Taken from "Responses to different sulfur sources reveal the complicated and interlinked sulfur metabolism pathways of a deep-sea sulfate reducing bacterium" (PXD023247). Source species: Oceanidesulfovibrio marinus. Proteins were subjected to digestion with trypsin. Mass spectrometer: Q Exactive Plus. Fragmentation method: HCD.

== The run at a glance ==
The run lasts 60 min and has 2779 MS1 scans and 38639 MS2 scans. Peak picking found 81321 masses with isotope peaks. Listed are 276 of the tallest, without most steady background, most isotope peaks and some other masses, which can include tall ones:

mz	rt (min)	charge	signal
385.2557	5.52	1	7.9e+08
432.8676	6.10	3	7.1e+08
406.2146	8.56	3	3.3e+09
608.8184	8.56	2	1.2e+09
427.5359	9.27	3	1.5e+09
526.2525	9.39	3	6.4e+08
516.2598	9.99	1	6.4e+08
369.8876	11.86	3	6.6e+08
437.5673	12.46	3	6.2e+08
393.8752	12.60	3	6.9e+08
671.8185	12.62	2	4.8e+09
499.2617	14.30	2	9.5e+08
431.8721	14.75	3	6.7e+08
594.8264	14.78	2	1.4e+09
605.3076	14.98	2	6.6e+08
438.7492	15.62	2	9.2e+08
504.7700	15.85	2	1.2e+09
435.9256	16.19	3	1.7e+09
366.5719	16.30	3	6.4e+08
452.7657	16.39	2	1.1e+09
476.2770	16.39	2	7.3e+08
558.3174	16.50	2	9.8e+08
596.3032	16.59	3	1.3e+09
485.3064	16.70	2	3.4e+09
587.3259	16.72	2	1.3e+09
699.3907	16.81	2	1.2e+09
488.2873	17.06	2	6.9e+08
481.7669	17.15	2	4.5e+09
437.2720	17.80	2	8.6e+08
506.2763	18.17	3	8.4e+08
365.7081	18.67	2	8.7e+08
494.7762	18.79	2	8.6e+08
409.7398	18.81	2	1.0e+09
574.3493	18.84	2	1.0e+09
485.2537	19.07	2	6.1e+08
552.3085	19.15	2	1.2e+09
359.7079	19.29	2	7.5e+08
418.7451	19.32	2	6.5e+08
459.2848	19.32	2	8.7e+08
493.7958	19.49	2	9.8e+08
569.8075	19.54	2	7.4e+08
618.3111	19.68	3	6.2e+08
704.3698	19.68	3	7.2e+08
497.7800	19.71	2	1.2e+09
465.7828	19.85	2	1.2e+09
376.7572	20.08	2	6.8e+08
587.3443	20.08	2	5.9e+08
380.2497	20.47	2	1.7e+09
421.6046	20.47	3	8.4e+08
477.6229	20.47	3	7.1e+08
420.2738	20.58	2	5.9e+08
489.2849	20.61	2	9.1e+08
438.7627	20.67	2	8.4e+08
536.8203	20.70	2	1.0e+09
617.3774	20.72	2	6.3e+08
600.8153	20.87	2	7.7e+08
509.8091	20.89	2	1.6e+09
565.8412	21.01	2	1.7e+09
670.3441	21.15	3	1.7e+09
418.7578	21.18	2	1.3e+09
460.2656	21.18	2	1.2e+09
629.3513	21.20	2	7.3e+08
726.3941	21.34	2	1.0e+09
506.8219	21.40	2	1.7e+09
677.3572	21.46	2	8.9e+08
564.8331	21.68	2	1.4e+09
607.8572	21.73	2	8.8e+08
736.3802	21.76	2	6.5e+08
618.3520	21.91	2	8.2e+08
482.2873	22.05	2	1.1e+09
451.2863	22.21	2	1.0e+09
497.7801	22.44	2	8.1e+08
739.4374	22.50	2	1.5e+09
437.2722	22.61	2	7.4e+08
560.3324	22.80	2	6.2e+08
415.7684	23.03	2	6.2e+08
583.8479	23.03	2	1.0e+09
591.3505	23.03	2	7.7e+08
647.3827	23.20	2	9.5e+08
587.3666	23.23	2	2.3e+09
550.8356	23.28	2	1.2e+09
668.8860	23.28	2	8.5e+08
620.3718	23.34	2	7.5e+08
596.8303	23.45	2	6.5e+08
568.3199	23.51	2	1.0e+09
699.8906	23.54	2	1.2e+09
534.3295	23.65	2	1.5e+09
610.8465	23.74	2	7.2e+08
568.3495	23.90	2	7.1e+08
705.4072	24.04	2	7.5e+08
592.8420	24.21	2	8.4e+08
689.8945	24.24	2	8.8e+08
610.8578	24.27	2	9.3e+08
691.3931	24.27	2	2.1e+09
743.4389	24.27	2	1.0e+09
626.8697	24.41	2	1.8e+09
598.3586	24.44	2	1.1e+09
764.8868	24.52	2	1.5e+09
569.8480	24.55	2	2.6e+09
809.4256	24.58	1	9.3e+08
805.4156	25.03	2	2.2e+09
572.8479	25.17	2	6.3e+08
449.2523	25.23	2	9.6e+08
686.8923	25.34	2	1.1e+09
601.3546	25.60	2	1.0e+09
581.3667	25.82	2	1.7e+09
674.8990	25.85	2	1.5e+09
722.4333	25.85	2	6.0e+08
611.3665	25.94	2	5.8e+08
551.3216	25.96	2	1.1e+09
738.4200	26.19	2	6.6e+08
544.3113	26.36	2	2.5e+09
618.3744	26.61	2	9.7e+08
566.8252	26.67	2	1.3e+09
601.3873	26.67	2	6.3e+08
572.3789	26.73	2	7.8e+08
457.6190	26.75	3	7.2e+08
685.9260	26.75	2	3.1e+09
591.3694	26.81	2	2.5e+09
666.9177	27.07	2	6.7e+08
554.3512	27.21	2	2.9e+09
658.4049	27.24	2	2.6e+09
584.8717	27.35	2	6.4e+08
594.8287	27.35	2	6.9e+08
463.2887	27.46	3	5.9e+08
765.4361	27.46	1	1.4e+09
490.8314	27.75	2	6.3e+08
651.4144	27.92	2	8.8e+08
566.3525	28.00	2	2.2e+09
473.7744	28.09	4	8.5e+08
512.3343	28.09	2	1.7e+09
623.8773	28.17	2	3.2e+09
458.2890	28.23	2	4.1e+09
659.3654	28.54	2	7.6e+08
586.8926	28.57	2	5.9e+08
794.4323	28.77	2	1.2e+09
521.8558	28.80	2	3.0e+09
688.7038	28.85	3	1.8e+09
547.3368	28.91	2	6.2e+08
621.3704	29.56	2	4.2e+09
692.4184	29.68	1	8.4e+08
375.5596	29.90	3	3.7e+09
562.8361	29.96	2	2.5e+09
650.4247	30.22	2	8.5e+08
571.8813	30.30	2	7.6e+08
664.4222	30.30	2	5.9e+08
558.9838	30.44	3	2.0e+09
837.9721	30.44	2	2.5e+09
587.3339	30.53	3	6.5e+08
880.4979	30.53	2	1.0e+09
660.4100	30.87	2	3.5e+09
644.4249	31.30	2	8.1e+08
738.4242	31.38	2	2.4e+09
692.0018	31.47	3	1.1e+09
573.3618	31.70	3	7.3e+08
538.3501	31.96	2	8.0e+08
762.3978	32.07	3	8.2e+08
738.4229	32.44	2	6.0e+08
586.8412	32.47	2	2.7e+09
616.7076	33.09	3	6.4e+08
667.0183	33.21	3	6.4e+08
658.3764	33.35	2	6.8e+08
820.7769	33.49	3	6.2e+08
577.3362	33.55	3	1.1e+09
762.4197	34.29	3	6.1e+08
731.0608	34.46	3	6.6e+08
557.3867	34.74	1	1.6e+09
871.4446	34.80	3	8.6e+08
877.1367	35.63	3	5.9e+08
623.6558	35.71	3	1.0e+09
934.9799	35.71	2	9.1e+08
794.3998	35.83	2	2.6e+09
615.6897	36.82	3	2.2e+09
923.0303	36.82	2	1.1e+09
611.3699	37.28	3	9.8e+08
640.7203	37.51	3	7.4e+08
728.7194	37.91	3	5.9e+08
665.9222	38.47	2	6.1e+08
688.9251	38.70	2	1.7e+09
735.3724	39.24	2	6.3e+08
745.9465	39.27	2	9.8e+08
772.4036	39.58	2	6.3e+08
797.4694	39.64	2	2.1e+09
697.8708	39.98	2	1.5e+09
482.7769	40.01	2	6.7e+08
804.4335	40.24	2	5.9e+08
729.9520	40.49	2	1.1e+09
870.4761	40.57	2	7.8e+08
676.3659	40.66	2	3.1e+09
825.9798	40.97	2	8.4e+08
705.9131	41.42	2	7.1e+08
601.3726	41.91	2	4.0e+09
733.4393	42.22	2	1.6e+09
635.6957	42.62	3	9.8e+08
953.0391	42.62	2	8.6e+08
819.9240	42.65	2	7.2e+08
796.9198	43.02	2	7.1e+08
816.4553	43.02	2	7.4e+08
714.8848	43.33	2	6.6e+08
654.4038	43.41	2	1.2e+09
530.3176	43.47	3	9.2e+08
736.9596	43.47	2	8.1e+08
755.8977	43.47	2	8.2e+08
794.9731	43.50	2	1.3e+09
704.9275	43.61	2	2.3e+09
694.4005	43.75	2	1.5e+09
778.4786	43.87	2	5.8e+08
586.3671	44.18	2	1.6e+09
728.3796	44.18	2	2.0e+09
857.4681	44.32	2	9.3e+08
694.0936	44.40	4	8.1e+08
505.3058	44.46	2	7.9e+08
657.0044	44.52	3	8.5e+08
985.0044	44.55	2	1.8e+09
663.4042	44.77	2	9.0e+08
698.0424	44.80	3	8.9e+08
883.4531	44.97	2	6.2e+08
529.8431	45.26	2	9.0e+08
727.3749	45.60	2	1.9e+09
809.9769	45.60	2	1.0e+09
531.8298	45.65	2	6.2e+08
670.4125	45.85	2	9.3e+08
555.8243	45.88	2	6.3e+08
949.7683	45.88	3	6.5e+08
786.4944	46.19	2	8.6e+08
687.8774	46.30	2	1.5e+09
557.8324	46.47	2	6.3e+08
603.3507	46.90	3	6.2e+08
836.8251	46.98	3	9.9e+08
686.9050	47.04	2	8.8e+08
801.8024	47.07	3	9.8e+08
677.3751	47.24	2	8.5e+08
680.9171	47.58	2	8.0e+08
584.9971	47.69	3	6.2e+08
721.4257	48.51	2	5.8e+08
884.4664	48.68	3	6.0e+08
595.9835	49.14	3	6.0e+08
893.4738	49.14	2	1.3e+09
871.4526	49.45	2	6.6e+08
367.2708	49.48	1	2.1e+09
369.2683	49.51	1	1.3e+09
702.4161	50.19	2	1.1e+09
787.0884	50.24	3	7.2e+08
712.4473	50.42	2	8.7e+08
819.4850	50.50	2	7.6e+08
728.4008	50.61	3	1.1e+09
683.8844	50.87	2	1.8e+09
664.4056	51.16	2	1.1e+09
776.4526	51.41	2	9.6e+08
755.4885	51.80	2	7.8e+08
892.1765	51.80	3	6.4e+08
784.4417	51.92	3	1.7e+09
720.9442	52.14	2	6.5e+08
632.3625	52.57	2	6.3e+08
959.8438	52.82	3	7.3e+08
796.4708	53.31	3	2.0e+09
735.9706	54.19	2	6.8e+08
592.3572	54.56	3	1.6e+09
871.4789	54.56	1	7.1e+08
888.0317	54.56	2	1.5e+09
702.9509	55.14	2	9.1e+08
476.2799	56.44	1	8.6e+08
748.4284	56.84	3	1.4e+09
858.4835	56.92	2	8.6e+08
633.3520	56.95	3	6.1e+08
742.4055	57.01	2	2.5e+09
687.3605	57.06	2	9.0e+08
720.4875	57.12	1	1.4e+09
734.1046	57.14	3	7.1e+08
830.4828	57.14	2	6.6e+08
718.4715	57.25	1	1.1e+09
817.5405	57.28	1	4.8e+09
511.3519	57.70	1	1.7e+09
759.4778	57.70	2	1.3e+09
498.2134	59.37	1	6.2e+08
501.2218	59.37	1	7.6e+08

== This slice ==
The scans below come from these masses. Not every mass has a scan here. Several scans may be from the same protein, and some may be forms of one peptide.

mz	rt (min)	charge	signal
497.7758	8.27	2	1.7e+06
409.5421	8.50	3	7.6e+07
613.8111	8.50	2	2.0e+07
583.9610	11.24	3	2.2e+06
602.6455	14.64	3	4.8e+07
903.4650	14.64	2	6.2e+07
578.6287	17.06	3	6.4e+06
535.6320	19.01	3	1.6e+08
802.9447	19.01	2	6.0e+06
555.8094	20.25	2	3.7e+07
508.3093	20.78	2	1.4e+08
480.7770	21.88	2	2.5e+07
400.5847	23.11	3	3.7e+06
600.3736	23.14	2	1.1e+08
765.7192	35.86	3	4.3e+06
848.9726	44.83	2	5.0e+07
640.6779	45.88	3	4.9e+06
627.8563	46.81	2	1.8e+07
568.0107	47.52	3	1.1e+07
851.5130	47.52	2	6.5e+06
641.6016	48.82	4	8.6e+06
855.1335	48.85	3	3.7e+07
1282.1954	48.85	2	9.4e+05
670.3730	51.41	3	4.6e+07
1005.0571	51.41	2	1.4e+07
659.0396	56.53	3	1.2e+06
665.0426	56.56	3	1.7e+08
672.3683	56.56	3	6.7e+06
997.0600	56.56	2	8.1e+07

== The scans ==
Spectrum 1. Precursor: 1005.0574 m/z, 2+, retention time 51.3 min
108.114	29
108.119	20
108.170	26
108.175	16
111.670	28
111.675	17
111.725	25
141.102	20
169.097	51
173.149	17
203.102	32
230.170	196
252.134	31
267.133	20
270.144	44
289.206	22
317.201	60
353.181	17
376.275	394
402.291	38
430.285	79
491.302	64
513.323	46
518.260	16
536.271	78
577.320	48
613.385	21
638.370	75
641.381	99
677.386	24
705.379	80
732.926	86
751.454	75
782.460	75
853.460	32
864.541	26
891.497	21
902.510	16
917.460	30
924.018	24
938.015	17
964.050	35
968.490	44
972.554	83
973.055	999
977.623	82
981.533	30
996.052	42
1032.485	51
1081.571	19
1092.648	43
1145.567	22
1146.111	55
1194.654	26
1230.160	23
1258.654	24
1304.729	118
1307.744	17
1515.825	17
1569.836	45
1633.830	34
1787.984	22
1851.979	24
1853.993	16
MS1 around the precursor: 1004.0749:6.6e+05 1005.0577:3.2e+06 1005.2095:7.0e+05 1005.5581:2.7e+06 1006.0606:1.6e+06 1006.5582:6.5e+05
Matched peaks: {"y1": 376.275, "y2": 491.302, "y3": 638.370, "y4": 751.454, "y5": 864.541, "y6": 977.623, "y7": 1092.648, "y9": 1304.729, "b1": 317.201, "b2": 430.285, "b3": 577.320, "b4": 705.379, "b6": 917.460, "b7": 1032.485, "b8": 1145.567, "b9": 1258.654, "b12": 1633.830, "y11-CH4SO": 1515.825, "b3-CH4SO": 513.323, "b4-CH4SO": 641.381, "b6-CH4SO": 853.460, "b7-CH4SO": 968.490, "b8-CH4SO": 1081.571, "b9-CH4SO": 1194.654, "b10-CH4SO": 1307.744, "b12-CH4SO": 1569.836, "a1": 289.206, "a2": 402.291, "a4": 677.386, "p-CH4SO^2+": 973.055, "p-H2O^2+": 996.052, "intact tag": 230.170}
Likeliest peptide: [TMT6plex]-SLM[Oxidation]QPDDLILFDK[TMT6plex] (99%)

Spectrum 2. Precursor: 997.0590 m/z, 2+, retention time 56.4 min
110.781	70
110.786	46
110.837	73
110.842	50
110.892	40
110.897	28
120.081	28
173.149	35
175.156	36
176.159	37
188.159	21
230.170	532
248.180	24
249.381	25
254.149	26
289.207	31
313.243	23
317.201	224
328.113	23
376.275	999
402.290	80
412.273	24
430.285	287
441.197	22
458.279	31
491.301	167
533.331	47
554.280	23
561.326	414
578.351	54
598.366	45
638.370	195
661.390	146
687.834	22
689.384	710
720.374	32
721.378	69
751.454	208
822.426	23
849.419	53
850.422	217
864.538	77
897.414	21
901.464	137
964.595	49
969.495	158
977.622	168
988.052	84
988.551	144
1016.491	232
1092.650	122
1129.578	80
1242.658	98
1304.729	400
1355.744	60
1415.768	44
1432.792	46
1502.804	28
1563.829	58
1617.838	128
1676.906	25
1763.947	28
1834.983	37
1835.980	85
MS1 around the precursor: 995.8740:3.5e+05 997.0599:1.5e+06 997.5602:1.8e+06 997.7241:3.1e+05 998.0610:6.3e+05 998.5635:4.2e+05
Against scan 1, this peptide measures about 16.00 Da lighter. Shared peaks include that scan's y1, y2, y3, y4, y5, y6, y7 and y9. Shifted by that mass: that scan's b3 to 561.326, b4 to 689.384, b6 to 901.464, b7 to 1016.491, b8 to 1129.578.
Matched peaks: {"y1": 376.275, "y2": 491.301, "y3": 638.370, "y4": 751.454, "y5": 864.538, "y6": 977.622, "y7": 1092.650, "y9": 1304.729, "y10": 1432.792, "y11": 1563.829, "y12": 1676.906, "b1": 317.201, "b2": 430.285, "b3": 561.326, "b4": 689.384, "b6": 901.464, "b7": 1016.491, "b8": 1129.578, "b9": 1242.658, "b10": 1355.744, "b11": 1502.804, "b12": 1617.838, "y10-NH3": 1415.768, "b2-H2O": 412.273, "a1": 289.207, "a2": 402.290, "a3": 533.331, "a4": 661.390, "p-H2O^2+": 988.052, "p-NH3^2+": 988.551, "PDD internal": 328.113, "PDDL internal": 441.197, "PDDLI internal": 554.280, "immonium F": 120.081, "intact tag": 230.170}
Likeliest peptide: [TMT6plex]-SLMQPDDLILFDK[TMT6plex] (99%)

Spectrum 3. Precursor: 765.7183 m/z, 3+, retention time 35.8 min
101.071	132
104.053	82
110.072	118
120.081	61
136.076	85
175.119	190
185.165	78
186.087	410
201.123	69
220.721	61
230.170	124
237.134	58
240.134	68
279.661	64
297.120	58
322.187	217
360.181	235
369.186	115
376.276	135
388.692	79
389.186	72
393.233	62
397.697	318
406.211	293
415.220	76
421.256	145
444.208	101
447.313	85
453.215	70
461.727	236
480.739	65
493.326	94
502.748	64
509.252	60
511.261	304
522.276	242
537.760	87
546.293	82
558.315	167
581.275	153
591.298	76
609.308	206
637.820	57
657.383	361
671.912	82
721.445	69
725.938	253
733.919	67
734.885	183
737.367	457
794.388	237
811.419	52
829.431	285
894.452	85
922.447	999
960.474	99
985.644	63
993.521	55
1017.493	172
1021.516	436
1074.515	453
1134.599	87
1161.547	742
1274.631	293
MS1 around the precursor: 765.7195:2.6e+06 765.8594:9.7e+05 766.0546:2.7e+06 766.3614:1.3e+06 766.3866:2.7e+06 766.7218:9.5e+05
Matched peaks: {"y1": 175.119, "y2": 322.187, "y3": 421.256, "y4": 558.315, "y4^2+": 279.661, "y5": 657.383, "y7": 829.431, "y7^2+": 415.220, "y8": 960.474, "y8^2+": 480.739, "y9": 1017.493, "y9^2+": 509.252, "y10": 1074.515, "y10^2+": 537.760, "y11": 1161.547, "y11^2+": 581.275, "y12": 1274.631, "y12^2+": 637.820, "b1": 393.233, "b2": 522.276, "b3": 609.308, "b4": 737.367, "b5": 794.388, "b6": 922.447, "b7": 1021.516, "b8": 1134.599, "y7-H2O": 811.419, "y7-H2O^2+": 406.211, "b3-H2O": 591.298, "a6": 894.452, "a7": 993.521, "QG internal": 186.087, "LS internal": 201.123, "VH internal": 237.134, "immonium Q": 101.071, "immonium M": 104.053, "immonium H": 110.072, "immonium F": 120.081, "immonium Y": 136.076, "intact tag": 230.170}
Likeliest peptide: [TMT6plex]-YESQGQVLSGGMGDVHVFR (99%)

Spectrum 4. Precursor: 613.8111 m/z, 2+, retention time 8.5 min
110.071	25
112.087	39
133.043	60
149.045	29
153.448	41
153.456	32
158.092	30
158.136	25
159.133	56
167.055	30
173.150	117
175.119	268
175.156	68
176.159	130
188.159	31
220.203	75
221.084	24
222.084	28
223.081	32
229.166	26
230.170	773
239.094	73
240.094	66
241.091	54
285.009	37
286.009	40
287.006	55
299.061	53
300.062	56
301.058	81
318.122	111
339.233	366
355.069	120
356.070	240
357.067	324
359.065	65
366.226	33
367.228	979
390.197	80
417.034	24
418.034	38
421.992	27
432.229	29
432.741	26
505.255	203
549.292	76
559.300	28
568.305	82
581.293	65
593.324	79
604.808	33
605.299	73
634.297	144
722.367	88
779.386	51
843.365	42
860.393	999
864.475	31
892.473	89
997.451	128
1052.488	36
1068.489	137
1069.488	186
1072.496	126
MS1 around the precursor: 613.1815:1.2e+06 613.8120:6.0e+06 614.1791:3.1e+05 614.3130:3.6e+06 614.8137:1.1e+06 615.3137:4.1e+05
Matched peaks: {"y1": 175.119, "y4": 505.255, "y5": 634.297, "y7": 860.393, "b1": 367.228, "b3": 593.324, "b4": 722.367, "b5": 779.386, "b5^2+": 390.197, "b6": 892.473, "y1-NH3": 158.092, "y2-NH3": 318.122, "y7-NH3": 843.365, "a1": 339.233, "a6": 864.475, "p-H2O^2+": 604.808, "p-NH3^2+": 605.299, "immonium H": 110.071, "immonium R-NH3": 112.087, "immonium C(cam)": 133.043, "intact tag": 230.170}
Likeliest peptide: [TMT6plex]-HPEEGLC[Carbamidomethyl]R (99%)

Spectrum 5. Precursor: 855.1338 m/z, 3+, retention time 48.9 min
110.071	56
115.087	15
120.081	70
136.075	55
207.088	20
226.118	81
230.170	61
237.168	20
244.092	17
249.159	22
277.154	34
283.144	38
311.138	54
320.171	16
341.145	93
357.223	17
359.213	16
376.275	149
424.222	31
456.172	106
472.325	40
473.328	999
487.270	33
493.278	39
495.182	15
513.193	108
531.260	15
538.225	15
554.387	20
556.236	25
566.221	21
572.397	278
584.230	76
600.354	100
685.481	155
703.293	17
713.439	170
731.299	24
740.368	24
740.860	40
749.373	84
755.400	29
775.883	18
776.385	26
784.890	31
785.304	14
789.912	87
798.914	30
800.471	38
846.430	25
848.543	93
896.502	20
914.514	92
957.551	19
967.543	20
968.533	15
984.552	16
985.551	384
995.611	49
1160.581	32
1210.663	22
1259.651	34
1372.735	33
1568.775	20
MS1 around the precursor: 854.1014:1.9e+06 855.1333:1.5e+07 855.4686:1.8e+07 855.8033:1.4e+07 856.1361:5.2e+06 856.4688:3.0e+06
Matched peaks: {"y1": 376.275, "y2": 473.328, "y2^2+": 237.168, "y3": 572.397, "y4": 685.481, "y5": 848.543, "y6": 995.611, "b1": 359.213, "b2": 487.270, "b3": 600.354, "b4": 713.439, "b5": 800.471, "b6": 914.514, "b7": 985.551, "b9": 1210.663, "b13": 1568.775, "y3-H2O": 554.387, "b6-H2O": 896.502, "b7-H2O": 967.543, "b7-NH3": 968.533, "a7": 957.551, "PQ internal": 226.118, "QD internal": 244.092, "YI-CO internal": 249.159, "YI internal": 277.154, "FY-CO internal": 283.144, "FY internal": 311.138, "PQD internal": 341.145, "FYI internal": 424.222, "PQDD internal": 456.172, "PQDDG internal": 513.193, "PQDDGA internal": 584.230, "immonium F": 120.081, "immonium Y": 136.075, "intact tag": 230.170}
Likeliest peptide: [TMT6plex]-EQILSNAPQDDGAFYIVPK[TMT6plex] (99%)

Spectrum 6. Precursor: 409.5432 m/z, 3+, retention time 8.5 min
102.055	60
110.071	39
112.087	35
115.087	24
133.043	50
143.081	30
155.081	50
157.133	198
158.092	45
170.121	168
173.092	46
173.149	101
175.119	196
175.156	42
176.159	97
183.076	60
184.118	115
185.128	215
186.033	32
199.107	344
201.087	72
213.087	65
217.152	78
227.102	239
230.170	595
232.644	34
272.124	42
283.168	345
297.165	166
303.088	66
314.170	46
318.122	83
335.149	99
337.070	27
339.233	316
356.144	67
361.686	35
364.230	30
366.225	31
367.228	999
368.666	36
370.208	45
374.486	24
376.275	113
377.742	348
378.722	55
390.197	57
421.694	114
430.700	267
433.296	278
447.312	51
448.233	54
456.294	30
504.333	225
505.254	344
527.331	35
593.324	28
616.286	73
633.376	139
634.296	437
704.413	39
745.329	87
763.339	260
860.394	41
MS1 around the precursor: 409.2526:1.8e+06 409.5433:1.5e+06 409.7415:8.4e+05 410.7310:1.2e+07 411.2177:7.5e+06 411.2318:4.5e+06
Same neutral mass as scan 4, at another charge and at about the same time. The peaks in common include that scan's b1, b3, b5^2+, y1, y4, y5 and y7.
Matched peaks: {"y1": 175.119, "y2": 335.149, "y3": 448.233, "y4": 505.254, "y5": 634.296, "y6": 763.339, "y7": 860.394, "y7^2+": 430.700, "b1": 367.228, "b1^2+": 184.118, "b2^2+": 232.644, "b3": 593.324, "b3^2+": 297.165, "b4^2+": 361.686, "b5^2+": 390.197, "y1-NH3": 158.092, "y2-NH3": 318.122, "y5-H2O": 616.286, "y6-H2O": 745.329, "y7-H2O^2+": 421.694, "a1": 339.233, "PE-CO internal": 199.107, "PE internal": 227.102, "PEE internal": 356.144, "immonium E": 102.055, "immonium H": 110.071, "immonium R-NH3": 112.087, "immonium C(cam)": 133.043, "intact tag": 230.170}
Likeliest peptide: [TMT6plex]-HPEEGLC[Carbamidomethyl]R (99%)

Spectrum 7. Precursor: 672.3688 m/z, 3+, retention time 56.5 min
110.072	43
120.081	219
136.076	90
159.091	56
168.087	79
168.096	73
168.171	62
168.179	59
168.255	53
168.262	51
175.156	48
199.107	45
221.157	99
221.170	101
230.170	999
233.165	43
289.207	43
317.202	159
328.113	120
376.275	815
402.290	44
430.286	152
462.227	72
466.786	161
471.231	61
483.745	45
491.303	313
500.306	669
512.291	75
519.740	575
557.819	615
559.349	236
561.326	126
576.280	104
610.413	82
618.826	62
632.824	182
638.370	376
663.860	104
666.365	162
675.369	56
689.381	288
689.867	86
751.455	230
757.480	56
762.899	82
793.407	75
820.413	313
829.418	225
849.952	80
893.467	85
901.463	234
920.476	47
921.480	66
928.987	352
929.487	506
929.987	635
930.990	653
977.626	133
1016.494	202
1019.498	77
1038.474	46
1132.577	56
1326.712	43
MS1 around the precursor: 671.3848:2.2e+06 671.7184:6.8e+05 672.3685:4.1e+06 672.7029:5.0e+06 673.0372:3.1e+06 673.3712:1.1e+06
Compared with scan 2, this peptide measures about 21.98 Da heavier. Shared peaks include scan 2's b3, b4, b6, y1, y2, y3, y4 and y6. Shifted by that mass: that scan's b7 to 1038.474, y9 to 1326.712.
Matched peaks: {"y1": 376.275, "y2": 491.303, "y3": 638.370, "y4": 751.455, "y6": 977.626, "y7^2+": 557.819, "y9": 1326.712, "y9^2+": 663.860, "y11^2+": 793.407, "y12^2+": 849.952, "b1": 317.202, "b2": 430.286, "b3": 561.326, "b4": 689.381, "b6": 901.463, "b7": 1038.474, "a1": 289.207, "a2": 402.290, "p-H2O^3+": 666.365, "immonium F": 120.081, "intact tag": 230.170}
Likeliest peptide: [TMT6plex]-SLMQPDDLILFDK[TMT6plex] with a sodium ion in place of a proton (+21.982 Da) (unlocalised) (90%)

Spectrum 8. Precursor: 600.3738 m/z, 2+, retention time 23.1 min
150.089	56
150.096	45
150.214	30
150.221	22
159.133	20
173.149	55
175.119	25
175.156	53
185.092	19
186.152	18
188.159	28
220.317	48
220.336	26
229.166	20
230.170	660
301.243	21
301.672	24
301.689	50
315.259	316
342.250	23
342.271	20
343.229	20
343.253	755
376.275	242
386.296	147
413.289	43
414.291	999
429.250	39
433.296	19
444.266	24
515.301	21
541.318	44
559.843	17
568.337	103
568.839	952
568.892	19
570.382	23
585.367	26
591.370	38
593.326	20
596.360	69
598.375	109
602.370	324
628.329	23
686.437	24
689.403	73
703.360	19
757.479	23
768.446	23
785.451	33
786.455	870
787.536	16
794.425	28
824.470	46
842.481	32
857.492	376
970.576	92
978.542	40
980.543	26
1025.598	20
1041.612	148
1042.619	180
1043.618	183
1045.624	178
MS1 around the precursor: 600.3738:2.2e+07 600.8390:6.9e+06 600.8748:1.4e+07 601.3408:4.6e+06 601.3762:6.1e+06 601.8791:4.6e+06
Matched peaks: {"y1": 376.275, "y3": 602.370, "y4": 689.403, "y5": 786.455, "y6": 857.492, "y6^2+": 429.250, "b1": 343.253, "b2": 414.291, "b4": 598.375, "b6": 824.470, "y5-H2O": 768.446, "a1": 315.259, "a2": 386.296, "a4": 570.382, "p-H2O^2+": 591.370, "PS internal": 185.092, "intact tag": 230.170}
Likeliest peptide: [TMT6plex]-LAPSPEK[TMT6plex] (95%)

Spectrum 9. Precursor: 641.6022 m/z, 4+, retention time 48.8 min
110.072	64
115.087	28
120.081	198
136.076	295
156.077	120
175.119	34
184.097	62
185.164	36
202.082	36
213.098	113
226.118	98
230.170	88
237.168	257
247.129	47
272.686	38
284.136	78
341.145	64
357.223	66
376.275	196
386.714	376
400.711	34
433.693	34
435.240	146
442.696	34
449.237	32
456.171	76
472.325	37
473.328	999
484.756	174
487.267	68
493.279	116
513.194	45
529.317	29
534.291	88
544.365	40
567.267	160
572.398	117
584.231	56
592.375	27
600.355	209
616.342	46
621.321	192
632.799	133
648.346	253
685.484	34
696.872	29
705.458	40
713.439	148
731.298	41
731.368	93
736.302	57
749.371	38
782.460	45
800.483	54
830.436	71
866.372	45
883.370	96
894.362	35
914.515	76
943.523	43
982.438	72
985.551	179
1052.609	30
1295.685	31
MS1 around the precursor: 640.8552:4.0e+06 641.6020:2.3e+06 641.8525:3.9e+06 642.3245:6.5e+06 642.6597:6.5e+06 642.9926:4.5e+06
Same neutral mass as scan 5, in a different charge state and at about the same time. Shared peaks include scan 5's b4, b6, b7, y1, y2, y2^2+, y3 and y4.
Matched peaks: {"y1": 376.275, "y2": 473.328, "y2^2+": 237.168, "y3": 572.398, "y4": 685.484, "b2": 487.267, "b3": 600.355, "b4": 713.439, "b6": 914.515, "b7": 985.551, "b5-H2O": 782.460, "SN internal": 202.082, "PQ internal": 226.118, "PQD internal": 341.145, "PQDD internal": 456.171, "PQDDG internal": 513.194, "PQDDGA internal": 584.231, "immonium F": 120.081, "immonium Y": 136.076, "intact tag": 230.170}
Likeliest peptide: [TMT6plex]-EQILSNAPQDDGAFYIVPK[TMT6plex] (99%)
Likely also present: [TMT6plex]-M[Oxidation]DDEFVLVDEALQR/3 at m/z 642.32, with y1 175.119, y5 616.342, y6 731.368, b4 736.302, y7 830.436, b5 883.370, y8 943.523, b6 982.438

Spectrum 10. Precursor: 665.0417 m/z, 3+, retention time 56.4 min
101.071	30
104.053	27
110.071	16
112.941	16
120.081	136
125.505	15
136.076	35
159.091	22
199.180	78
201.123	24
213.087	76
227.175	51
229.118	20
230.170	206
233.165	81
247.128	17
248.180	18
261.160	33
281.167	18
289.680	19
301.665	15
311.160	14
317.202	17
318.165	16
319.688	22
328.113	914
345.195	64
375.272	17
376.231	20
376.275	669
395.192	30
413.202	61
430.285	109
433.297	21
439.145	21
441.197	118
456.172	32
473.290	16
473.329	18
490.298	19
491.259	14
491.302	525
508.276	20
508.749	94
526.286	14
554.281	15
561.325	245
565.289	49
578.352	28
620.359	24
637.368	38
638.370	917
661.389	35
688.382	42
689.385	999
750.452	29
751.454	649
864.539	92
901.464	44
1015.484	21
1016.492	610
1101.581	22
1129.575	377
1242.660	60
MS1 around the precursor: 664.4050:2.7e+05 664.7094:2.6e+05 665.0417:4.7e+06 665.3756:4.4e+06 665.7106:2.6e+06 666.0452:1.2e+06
Same neutral mass as scan 2, in a different charge state and at about the same time. The peaks in common include that scan's b7, b8, b9, y1, y2, y3, y4 and y5.
Matched peaks: {"y1": 376.275, "y2": 491.302, "y3": 638.370, "y3^2+": 319.688, "y4": 751.454, "y4^2+": 376.231, "y5": 864.539, "b1": 317.202, "b2": 430.285, "b3": 561.325, "b4": 689.385, "b6": 901.464, "b7": 1016.492, "b8": 1129.575, "b9": 1242.660, "y2-H2O": 473.290, "y3-H2O": 620.359, "a4": 661.389, "a8": 1101.581, "LI-CO internal": 199.180, "DL-CO internal": 201.123, "PD internal": 213.087, "LI internal": 227.175, "DL internal": 229.118, "LF-CO internal": 233.165, "LF internal": 261.160, "PDD internal": 328.113, "PDDL internal": 441.197, "QPDD internal": 456.172, "PDDLI internal": 554.281, "immonium Q": 101.071, "immonium M": 104.053, "immonium F": 120.081, "intact tag": 230.170}
Likeliest peptide: [TMT6plex]-SLMQPDDLILFDK[TMT6plex] (99%)

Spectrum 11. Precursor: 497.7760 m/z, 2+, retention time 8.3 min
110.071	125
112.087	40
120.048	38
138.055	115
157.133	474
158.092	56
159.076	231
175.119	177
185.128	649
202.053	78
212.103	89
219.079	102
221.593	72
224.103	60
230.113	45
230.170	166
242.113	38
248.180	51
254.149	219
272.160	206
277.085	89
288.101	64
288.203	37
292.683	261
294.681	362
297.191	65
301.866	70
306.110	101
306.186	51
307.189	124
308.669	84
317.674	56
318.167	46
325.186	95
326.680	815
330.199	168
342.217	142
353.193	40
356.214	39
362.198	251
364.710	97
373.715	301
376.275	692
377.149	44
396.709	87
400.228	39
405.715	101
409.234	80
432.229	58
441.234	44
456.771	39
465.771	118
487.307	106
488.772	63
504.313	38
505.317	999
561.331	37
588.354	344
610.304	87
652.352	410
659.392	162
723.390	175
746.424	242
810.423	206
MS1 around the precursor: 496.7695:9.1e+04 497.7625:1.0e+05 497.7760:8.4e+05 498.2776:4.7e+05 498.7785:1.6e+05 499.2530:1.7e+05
Matched peaks: {"y1": 376.275, "y2": 505.317, "y3": 652.352, "y4": 723.390, "y4^2+": 362.198, "y5": 810.423, "y5^2+": 405.715, "y6^2+": 441.234, "b2": 185.128, "b3": 272.160, "y2-H2O": 487.307, "y3-CH4SO": 588.354, "y4-CH4SO": 659.392, "y4-CH4SO^2+": 330.199, "y4-H2O^2+": 353.193, "y5-CH4SO": 746.424, "y5-CH4SO^2+": 373.715, "y5-H2O^2+": 396.709, "y6-CH4SO^2+": 409.234, "y6-H2O^2+": 432.229, "b3-H2O": 254.149, "b4-H2O": 325.186, "a2": 157.133, "p-H2O^2+": 488.772, "AS internal": 159.076, "ASA-H2O internal": 212.103, "AM[Oxidation] internal": 219.079, "ASA internal": 230.113, "M[Oxidation]E internal": 277.085, "SAM[Oxidation]-H2O internal": 288.101, "SAM[Oxidation] internal": 306.110, "ASAM[Oxidation] internal": 377.149, "intact tag": 230.170}
Likeliest peptide: LASAM[Oxidation]EK[TMT6plex] (99%)

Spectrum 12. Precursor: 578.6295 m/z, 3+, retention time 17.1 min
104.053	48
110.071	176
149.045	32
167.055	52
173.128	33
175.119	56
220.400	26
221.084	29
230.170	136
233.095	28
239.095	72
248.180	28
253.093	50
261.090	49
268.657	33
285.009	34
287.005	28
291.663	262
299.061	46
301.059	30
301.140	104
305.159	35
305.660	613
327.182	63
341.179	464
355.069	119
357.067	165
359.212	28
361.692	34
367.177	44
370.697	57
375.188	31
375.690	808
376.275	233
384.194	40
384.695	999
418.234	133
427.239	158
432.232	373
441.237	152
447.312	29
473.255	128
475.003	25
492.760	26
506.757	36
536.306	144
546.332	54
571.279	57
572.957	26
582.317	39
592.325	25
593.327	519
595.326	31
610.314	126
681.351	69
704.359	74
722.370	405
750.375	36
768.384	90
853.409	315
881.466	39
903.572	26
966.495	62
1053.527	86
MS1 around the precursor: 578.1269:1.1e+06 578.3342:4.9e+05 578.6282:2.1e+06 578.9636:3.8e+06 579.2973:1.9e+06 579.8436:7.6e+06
Matched peaks: {"y1": 376.275, "y2": 536.306, "y2^2+": 268.657, "y3": 593.327, "y4": 722.370, "y4^2+": 361.692, "y5": 853.409, "y6": 966.495, "y7": 1053.527, "b1": 359.212, "b2": 473.255, "b3": 610.314, "b3^2+": 305.660, "b4": 681.351, "b4^2+": 341.179, "b5": 768.384, "b5^2+": 384.695, "b6": 881.466, "b6^2+": 441.237, "b7^2+": 506.757, "b8^2+": 571.279, "y4-H2O": 704.359, "b5-H2O": 750.375, "b5-H2O^2+": 375.690, "b6-H2O^2+": 432.232, "a3": 582.317, "p-NH3^3+": 572.957, "ME-CO internal": 233.095, "ME internal": 261.090, "immonium M": 104.053, "immonium H": 110.071, "intact tag": 230.170}
Likeliest peptide: [TMT6plex]-ENHASIMEGC[Carbamidomethyl]K[TMT6plex] (99%)

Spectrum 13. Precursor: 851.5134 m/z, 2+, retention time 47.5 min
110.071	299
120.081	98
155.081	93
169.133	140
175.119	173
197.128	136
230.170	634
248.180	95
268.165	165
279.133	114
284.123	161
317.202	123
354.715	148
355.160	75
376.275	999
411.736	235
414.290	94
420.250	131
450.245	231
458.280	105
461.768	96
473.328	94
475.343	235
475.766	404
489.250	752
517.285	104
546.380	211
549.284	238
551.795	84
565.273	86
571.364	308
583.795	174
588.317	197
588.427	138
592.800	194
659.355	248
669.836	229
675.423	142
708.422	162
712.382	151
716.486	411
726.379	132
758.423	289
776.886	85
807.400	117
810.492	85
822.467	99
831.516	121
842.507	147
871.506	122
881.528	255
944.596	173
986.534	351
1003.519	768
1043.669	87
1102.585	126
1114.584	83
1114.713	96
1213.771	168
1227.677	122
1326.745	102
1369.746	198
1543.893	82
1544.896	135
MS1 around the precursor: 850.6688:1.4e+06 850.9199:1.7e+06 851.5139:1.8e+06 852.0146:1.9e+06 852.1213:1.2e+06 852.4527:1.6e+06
Matched peaks: {"y1": 376.275, "y2": 475.343, "y3": 588.427, "y4": 716.486, "y5": 831.516, "y6": 944.596, "y7": 1043.669, "y9": 1213.771, "b1": 317.202, "b3": 489.250, "b4": 588.317, "b5": 659.355, "b6": 758.423, "b7": 871.506, "b8": 986.534, "b9": 1114.584, "b10": 1227.677, "b11": 1326.745, "p-H2O^2+": 842.507, "intact tag": 230.170}
Likeliest peptide: [TMT6plex]-SGDVAVLDQLVK[TMT6plex] (99%)

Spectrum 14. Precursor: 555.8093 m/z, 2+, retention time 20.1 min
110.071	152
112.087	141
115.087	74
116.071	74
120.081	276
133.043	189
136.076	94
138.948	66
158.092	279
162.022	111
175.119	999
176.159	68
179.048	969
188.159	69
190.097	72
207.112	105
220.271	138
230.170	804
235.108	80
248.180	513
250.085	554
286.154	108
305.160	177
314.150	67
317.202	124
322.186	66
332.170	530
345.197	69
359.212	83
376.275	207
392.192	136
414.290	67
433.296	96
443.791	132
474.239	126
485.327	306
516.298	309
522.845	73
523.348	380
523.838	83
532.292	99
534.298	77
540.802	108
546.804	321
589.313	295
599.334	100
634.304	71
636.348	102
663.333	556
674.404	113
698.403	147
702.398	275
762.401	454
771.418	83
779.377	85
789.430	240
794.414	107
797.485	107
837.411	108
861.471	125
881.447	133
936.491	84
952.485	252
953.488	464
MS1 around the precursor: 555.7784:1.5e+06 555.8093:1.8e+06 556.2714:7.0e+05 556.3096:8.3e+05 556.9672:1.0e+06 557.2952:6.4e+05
Matched peaks: {"y1": 175.119, "y2": 322.186, "y7": 794.414, "b1": 317.202, "b3": 532.292, "b4": 589.313, "b5": 702.398, "b6": 789.430, "b7": 936.491, "y1-NH3": 158.092, "y2-NH3": 305.160, "y3-NH3": 392.192, "b6-H2O": 771.418, "a5": 674.404, "p-H2O^2+": 546.804, "immonium R-NH3": 112.087, "immonium F": 120.081, "intact tag": 230.170}
Likeliest peptide: [TMT6plex]-SSQGISFR (99%)

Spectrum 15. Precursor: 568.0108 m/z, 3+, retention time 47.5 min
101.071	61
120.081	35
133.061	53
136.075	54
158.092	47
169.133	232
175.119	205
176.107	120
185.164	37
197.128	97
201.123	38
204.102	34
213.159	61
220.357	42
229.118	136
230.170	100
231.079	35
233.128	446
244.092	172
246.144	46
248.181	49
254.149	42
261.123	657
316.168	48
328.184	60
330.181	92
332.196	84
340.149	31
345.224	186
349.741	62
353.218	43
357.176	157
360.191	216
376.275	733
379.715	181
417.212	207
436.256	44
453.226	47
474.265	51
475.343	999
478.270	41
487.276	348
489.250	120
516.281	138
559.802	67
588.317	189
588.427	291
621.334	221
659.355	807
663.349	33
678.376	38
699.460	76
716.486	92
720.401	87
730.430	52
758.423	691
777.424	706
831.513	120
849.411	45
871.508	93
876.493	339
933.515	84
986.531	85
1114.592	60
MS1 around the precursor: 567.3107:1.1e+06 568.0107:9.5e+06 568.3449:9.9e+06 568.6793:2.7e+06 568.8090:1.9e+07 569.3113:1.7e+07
The same neutral mass as scan 13, in a different charge state and at about the same time. Recurring here: scan 13's b7, b8, b9, y1, y2, y3, y4 and y5.
Matched peaks: {"y1": 376.275, "y2": 475.343, "y3": 588.427, "y4": 716.486, "y5": 831.513, "b3": 489.250, "b4": 588.317, "b5": 659.355, "b6": 758.423, "b7": 871.508, "b8": 986.531, "b9": 1114.592, "y4-NH3": 699.460, "a6": 730.430, "VL-CO internal": 185.164, "LD-CO internal": 201.123, "VL internal": 213.159, "LD internal": 229.118, "DQ internal": 244.092, "VLD internal": 328.184, "LDQ internal": 357.176, "immonium Q": 101.071, "intact tag": 230.170}
Likeliest peptide: [TMT6plex]-SGDVAVLDQLVK[TMT6plex] (99%)

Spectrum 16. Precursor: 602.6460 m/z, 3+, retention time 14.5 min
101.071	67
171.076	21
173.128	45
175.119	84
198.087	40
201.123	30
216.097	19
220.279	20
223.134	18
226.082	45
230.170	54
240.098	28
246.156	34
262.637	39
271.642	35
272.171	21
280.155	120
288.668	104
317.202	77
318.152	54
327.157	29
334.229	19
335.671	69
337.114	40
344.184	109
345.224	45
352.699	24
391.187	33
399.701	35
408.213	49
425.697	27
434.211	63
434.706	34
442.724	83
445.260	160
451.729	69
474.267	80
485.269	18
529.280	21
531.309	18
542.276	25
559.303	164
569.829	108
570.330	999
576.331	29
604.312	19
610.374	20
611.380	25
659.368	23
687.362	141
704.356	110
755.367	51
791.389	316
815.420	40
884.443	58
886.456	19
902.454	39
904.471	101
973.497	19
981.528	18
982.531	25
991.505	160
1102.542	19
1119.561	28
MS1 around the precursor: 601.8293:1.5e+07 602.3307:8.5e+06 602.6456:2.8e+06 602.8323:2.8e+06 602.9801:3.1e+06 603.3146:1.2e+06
Matched peaks: {"y1": 175.119, "y2": 246.156, "y3": 345.224, "y4": 474.267, "y6": 704.356, "y7": 791.389, "y8": 904.471, "y9": 991.505, "y10": 1119.561, "b1": 317.202, "b2": 445.260, "b3": 559.303, "b4": 687.362, "b5": 815.420, "b6": 902.454, "y8-H2O": 886.456, "y9-H2O": 973.497, "y10-NH3": 1102.542, "b3-NH3": 542.276, "b6-H2O": 884.443, "a3": 531.309, "a4": 659.368, "immonium Q": 101.071, "intact tag": 230.170}
Likeliest peptide: [TMT6plex]-SQNQQSLSTEEVAR (99%)

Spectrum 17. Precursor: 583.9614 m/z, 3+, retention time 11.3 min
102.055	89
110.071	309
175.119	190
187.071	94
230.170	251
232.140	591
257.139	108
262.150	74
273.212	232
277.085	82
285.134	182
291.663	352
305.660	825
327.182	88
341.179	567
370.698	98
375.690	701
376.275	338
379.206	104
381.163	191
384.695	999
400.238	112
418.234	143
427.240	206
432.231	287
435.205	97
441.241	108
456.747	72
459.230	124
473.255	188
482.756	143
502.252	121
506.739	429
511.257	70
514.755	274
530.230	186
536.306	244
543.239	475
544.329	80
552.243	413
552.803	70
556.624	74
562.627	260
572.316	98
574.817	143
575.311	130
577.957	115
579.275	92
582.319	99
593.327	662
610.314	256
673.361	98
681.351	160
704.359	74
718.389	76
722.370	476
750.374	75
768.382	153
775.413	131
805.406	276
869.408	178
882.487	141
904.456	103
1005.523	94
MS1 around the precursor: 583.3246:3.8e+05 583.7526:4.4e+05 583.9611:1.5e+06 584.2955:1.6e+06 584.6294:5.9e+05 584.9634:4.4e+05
Compared with scan 12, this peptide measures about 16.00 Da heavier. The peaks in common include that scan's b4^2+, b5, b5^2+, b6^2+, y1, y2, y3 and y4. Shifted by that mass, divided by the ion's charge: that scan's b7^2+ to 514.755, b8^2+ to 579.275, y5 to 869.408.
Matched peaks: {"y1": 376.275, "y2": 536.306, "y3": 593.327, "y4": 722.370, "y5": 869.408, "y5^2+": 435.205, "b2": 473.255, "b3": 610.314, "b3^2+": 305.660, "b4": 681.351, "b4^2+": 341.179, "b5": 768.382, "b5^2+": 384.695, "b6^2+": 441.241, "b7^2+": 514.755, "b8^2+": 579.275, "y4-H2O": 704.359, "y5-CH4SO": 805.406, "y7-CH4SO": 1005.523, "b5-H2O": 750.374, "b5-H2O^2+": 375.690, "b6-H2O^2+": 432.231, "a3": 582.319, "p-CH4SO^3+": 562.627, "p-H2O^3+": 577.957, "EG internal": 187.071, "M[Oxidation]E internal": 277.085, "immonium E": 102.055, "immonium H": 110.071, "intact tag": 230.170}
Likeliest peptide: [TMT6plex]-ENHASIM[Oxidation]EGC[Carbamidomethyl]K[TMT6plex] (99%)

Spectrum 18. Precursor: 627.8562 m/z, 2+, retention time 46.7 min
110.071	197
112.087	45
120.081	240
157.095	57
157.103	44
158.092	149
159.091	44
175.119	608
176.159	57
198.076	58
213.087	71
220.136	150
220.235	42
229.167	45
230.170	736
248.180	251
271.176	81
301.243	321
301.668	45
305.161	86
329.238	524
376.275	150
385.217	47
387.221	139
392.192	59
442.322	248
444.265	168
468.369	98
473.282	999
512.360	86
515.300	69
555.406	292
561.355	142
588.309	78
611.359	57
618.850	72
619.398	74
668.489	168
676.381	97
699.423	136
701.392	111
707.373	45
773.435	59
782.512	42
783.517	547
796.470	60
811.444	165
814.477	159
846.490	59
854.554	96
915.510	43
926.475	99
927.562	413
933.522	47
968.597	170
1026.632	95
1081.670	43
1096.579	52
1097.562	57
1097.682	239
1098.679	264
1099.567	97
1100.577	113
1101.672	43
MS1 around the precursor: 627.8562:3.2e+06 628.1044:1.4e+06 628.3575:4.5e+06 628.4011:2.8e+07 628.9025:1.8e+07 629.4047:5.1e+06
Matched peaks: {"y1": 175.119, "y7": 811.444, "y8": 926.475, "b1": 329.238, "b2": 444.265, "b3": 515.300, "b5": 699.423, "b6": 846.490, "b7": 933.522, "y1-NH3": 158.092, "y2-NH3": 305.161, "y3-NH3": 392.192, "b7-H2O": 915.510, "a1": 301.243, "p-H2O^2+": 618.850, "immonium R-NH3": 112.087, "immonium F": 120.081, "intact tag": 230.170}
Likeliest peptide: [TMT6plex]-VDAIAFSFR (99%)
Likely also present: [TMT6plex]-VLLIDANLR/2 at m/z 628.40, with b2 442.322, y4 473.282, b3 555.406, y5 588.309, b4 668.489, y6 701.392, b5 783.517, y7 814.477, b6 854.554, y8 927.562, b7 968.597

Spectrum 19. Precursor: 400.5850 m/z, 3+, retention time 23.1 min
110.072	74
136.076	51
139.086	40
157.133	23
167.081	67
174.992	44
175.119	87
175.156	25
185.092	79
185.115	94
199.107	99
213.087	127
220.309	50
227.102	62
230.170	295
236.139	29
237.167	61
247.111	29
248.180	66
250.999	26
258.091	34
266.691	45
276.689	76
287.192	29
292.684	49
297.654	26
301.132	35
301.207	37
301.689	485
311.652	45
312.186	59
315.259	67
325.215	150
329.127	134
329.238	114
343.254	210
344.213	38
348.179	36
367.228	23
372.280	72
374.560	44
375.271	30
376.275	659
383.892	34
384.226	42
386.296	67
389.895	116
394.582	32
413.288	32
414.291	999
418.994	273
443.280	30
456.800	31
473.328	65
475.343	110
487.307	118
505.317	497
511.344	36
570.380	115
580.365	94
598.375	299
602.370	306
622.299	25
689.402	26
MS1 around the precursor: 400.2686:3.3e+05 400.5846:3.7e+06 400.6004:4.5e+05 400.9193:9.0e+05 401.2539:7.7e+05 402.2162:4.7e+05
The same neutral mass as scan 8, in a different charge state and at about the same time. The peaks in common include that scan's b1, b2, b4, y1, y3 and y4.
Matched peaks: {"y1": 376.275, "y2": 505.317, "y3": 602.370, "y3^2+": 301.689, "y4": 689.402, "b1": 343.254, "b2": 414.291, "b3": 511.344, "b4": 598.375, "y2-H2O": 487.307, "y3-H2O^2+": 292.684, "b4-H2O": 580.365, "a1": 315.259, "a2": 386.296, "a4": 570.380, "p-H2O^3+": 394.582, "PS-H2O internal": 167.081, "PS internal": 185.092, "PE-CO internal": 199.107, "PE internal": 227.102, "intact tag": 230.170}
Likeliest peptide: [TMT6plex]-LAPSPEK[TMT6plex] (99%)

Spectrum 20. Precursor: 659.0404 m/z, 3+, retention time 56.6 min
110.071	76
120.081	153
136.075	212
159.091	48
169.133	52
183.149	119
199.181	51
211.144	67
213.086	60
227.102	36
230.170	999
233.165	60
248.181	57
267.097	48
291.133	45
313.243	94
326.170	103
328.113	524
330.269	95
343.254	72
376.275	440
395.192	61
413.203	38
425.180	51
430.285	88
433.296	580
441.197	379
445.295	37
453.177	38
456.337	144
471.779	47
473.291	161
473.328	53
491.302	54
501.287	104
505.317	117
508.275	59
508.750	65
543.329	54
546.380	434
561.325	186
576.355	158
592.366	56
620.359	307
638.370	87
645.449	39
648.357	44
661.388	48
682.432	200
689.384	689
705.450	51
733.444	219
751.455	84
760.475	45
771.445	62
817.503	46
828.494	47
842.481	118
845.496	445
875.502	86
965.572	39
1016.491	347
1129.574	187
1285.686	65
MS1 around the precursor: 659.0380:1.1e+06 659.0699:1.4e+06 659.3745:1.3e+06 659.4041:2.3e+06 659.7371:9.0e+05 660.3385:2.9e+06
Matched peaks: none made
Likeliest peptide: unassigned

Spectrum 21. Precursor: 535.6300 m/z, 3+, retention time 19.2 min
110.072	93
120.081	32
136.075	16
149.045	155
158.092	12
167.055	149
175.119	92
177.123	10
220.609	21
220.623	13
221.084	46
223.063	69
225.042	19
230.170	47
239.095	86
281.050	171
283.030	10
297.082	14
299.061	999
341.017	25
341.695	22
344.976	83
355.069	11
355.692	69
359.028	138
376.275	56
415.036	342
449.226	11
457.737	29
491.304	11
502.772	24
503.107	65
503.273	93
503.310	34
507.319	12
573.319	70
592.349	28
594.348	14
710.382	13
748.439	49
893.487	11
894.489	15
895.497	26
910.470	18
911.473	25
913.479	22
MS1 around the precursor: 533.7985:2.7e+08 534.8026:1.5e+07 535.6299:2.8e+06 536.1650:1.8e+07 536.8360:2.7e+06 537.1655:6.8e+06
Matched peaks: {"y1": 376.275, "y2": 491.304, "y3": 592.349, "y5": 748.439, "b4": 573.319, "b5": 710.382, "b5^2+": 355.692, "b7^2+": 457.737, "b7-NH3^2+": 449.226, "immonium H": 110.072, "immonium F": 120.081, "intact tag": 230.170}
Likeliest peptide: [TMT6plex]-GTANHFGVTDK[TMT6plex] (90%)

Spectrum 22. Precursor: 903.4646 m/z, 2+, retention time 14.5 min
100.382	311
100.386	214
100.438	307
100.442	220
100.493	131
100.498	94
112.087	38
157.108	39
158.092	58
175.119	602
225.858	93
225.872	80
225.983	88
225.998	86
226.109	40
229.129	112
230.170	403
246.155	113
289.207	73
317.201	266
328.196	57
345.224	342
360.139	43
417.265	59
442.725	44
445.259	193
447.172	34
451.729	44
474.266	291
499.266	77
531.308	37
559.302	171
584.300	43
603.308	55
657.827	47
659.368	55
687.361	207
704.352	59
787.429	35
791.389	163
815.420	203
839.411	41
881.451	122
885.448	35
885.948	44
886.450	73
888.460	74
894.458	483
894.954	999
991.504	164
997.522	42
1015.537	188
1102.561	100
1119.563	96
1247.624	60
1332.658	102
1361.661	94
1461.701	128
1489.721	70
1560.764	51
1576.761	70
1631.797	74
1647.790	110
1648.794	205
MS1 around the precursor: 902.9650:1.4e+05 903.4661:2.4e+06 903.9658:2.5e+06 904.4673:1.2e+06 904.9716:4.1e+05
The same neutral mass as scan 16, at another charge and at about the same time. Shared peaks include scan 16's y1, y2, y3, y4, y6, y7, y9 and y10.
Matched peaks: {"y1": 175.119, "y2": 246.155, "y3": 345.224, "y4": 474.266, "y5": 603.308, "y6": 704.352, "y7": 791.389, "y9": 991.504, "y10": 1119.563, "y11": 1247.624, "y12": 1361.661, "y13": 1489.721, "b1": 317.201, "b2": 445.259, "b3": 559.302, "b4": 687.361, "b5": 815.420, "b7": 1015.537, "b8": 1102.561, "b10": 1332.658, "b11": 1461.701, "b12": 1560.764, "b13": 1631.797, "y1-H2O": 157.108, "y1-NH3": 158.092, "y2-NH3": 229.129, "y3-NH3": 328.196, "b7-H2O": 997.522, "a1": 289.207, "a2": 417.265, "a3": 531.308, "a4": 659.368, "a5": 787.429, "p-H2O^2+": 894.458, "p-NH3^2+": 894.954, "TEE internal": 360.139, "STEE internal": 447.172, "immonium R-NH3": 112.087, "intact tag": 230.170}
Likeliest peptide: [TMT6plex]-SQNQQSLSTEEVAR (99%)

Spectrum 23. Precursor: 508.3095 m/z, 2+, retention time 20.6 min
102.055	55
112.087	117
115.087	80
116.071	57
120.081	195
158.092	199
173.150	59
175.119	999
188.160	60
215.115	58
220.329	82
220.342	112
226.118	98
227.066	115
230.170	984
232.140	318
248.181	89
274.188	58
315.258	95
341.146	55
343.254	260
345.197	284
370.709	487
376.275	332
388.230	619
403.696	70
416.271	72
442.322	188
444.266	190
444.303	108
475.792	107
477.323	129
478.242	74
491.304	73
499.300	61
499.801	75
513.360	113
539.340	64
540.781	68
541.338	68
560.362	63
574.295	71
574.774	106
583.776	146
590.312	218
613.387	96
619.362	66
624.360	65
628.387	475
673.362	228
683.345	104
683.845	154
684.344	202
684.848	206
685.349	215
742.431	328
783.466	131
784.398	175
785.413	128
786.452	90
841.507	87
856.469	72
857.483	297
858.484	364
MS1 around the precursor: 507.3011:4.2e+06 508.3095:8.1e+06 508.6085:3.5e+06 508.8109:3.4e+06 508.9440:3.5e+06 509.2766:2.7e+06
Matched peaks: {"y1": 175.119, "y2": 274.188, "y3": 388.230, "y5": 574.295, "y6": 673.362, "b1": 343.254, "b2": 442.322, "b3": 513.360, "b4": 628.387, "b5": 742.431, "b6": 841.507, "y1-NH3": 158.092, "a1": 315.258, "p-H2O^2+": 499.300, "p-NH3^2+": 499.801, "immonium R-NH3": 112.087, "intact tag": 230.170}
Likeliest peptide: [TMT6plex]-LVADNVR (98%)

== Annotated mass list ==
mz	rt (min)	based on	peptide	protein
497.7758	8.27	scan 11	LASAM[Oxidation]EK[TMT6plex]	Pyridoxal phosphate-dependent aminotransferase family protein (A0A6P1ZG08)
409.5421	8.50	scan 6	[TMT6plex]-HPEEGLC[Carbamidomethyl]R	Serine/threonine protein kinase (A0ABX6NFZ8)
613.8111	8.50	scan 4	[TMT6plex]-HPEEGLC[Carbamidomethyl]R	Serine/threonine protein kinase (A0ABX6NFZ8)
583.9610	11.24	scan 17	[TMT6plex]-ENHASIM[Oxidation]EGC[Carbamidomethyl]K[TMT6plex]	Pyridoxal phosphate-dependent aminotransferase family protein (A0A6P1ZG08)
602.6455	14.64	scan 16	[TMT6plex]-SQNQQSLSTEEVAR	gatC
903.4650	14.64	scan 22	[TMT6plex]-SQNQQSLSTEEVAR	gatC
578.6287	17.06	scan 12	[TMT6plex]-ENHASIMEGC[Carbamidomethyl]K[TMT6plex]	Pyridoxal phosphate-dependent aminotransferase family protein (A0A6P1ZG08)
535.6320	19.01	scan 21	[TMT6plex]-GTANHFGVTDK[TMT6plex]	Pyridoxal phosphate-dependent aminotransferase family protein (A0A6P1ZG08)
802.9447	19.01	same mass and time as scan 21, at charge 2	[TMT6plex]-GTANHFGVTDK[TMT6plex]	Pyridoxal phosphate-dependent aminotransferase family protein (A0A6P1ZG08)
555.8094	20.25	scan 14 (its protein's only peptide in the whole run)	[TMT6plex]-SSQGISFR	DUF3124 domain-containing protein (A0ABX6NDC5) (rests on one peptide)
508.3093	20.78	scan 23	[TMT6plex]-LVADNVR	MobA-like NTP transferase domain-containing protein (A0ABX6NL05)
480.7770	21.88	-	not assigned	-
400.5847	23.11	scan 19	[TMT6plex]-LAPSPEK[TMT6plex]	gatC
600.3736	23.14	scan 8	[TMT6plex]-LAPSPEK[TMT6plex]	gatC
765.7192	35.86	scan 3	[TMT6plex]-YESQGQVLSGGMGDVHVFR	Serine/threonine protein kinase (A0ABX6NFZ8)
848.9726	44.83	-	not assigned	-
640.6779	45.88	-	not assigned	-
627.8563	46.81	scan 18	[TMT6plex]-VDAIAFSFR	MobA-like NTP transferase domain-containing protein (A0ABX6NL05)
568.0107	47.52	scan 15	[TMT6plex]-SGDVAVLDQLVK[TMT6plex]	Pyridoxal phosphate-dependent aminotransferase family protein (A0A6P1ZG08)
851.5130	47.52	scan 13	[TMT6plex]-SGDVAVLDQLVK[TMT6plex]	Pyridoxal phosphate-dependent aminotransferase family protein (A0A6P1ZG08)
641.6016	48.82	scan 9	[TMT6plex]-EQILSNAPQDDGAFYIVPK[TMT6plex]	gatC
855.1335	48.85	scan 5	[TMT6plex]-EQILSNAPQDDGAFYIVPK[TMT6plex]	gatC
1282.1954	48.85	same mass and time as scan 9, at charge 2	[TMT6plex]-EQILSNAPQDDGAFYIVPK[TMT6plex]	gatC
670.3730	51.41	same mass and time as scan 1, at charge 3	[TMT6plex]-SLM[Oxidation]QPDDLILFDK[TMT6plex]	Pyridoxal phosphate-dependent aminotransferase family protein (A0A6P1ZG08)
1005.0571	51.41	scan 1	[TMT6plex]-SLM[Oxidation]QPDDLILFDK[TMT6plex]	Pyridoxal phosphate-dependent aminotransferase family protein (A0A6P1ZG08)
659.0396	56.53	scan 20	not assigned	-
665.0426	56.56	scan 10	[TMT6plex]-SLMQPDDLILFDK[TMT6plex]	Pyridoxal phosphate-dependent aminotransferase family protein (A0A6P1ZG08)
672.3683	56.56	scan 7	[TMT6plex]-SLMQPDDLILFDK[TMT6plex] and a sodium ion in place of a proton (+21.982 Da), position not fixed by the fragments	Pyridoxal phosphate-dependent aminotransferase family protein (A0A6P1ZG08)
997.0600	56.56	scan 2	[TMT6plex]-SLMQPDDLILFDK[TMT6plex]	Pyridoxal phosphate-dependent aminotransferase family protein (A0A6P1ZG08)

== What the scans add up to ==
- Scans 1, 2, 7, 10, 11, 12, 13, 15, 17 and 21: 5 peptides of Pyridoxal phosphate-dependent aminotransferase family protein (DQK91_13205, A0A6P1ZG08). These scans cover residues 121-144, 165-171, 188-199 and 226-236 of its 423 residues.
- Scans 3, 4 and 6: 2 peptides of Serine/threonine protein kinase (E8L03_11375, A0ABX6NFZ8). These scans cover residues 7-25 and 89-96 of its 350 residues.
- Scans 5, 8, 9, 16, 19 and 22: 3 peptides of Aspartyl/glutamyl-tRNA(Asn/Gln) amidotransferase subunit C (gatC, A0A6P1ZC32). These scans cover residues 2-15, 22-28 and 79-97 of its 99 residues.
- Scans 18 and 23: 2 peptides of MobA-like NTP transferase domain-containing protein (E8L03_15685, A0ABX6NL05). These scans cover residues 383-391 and 452-458 of its 542 residues.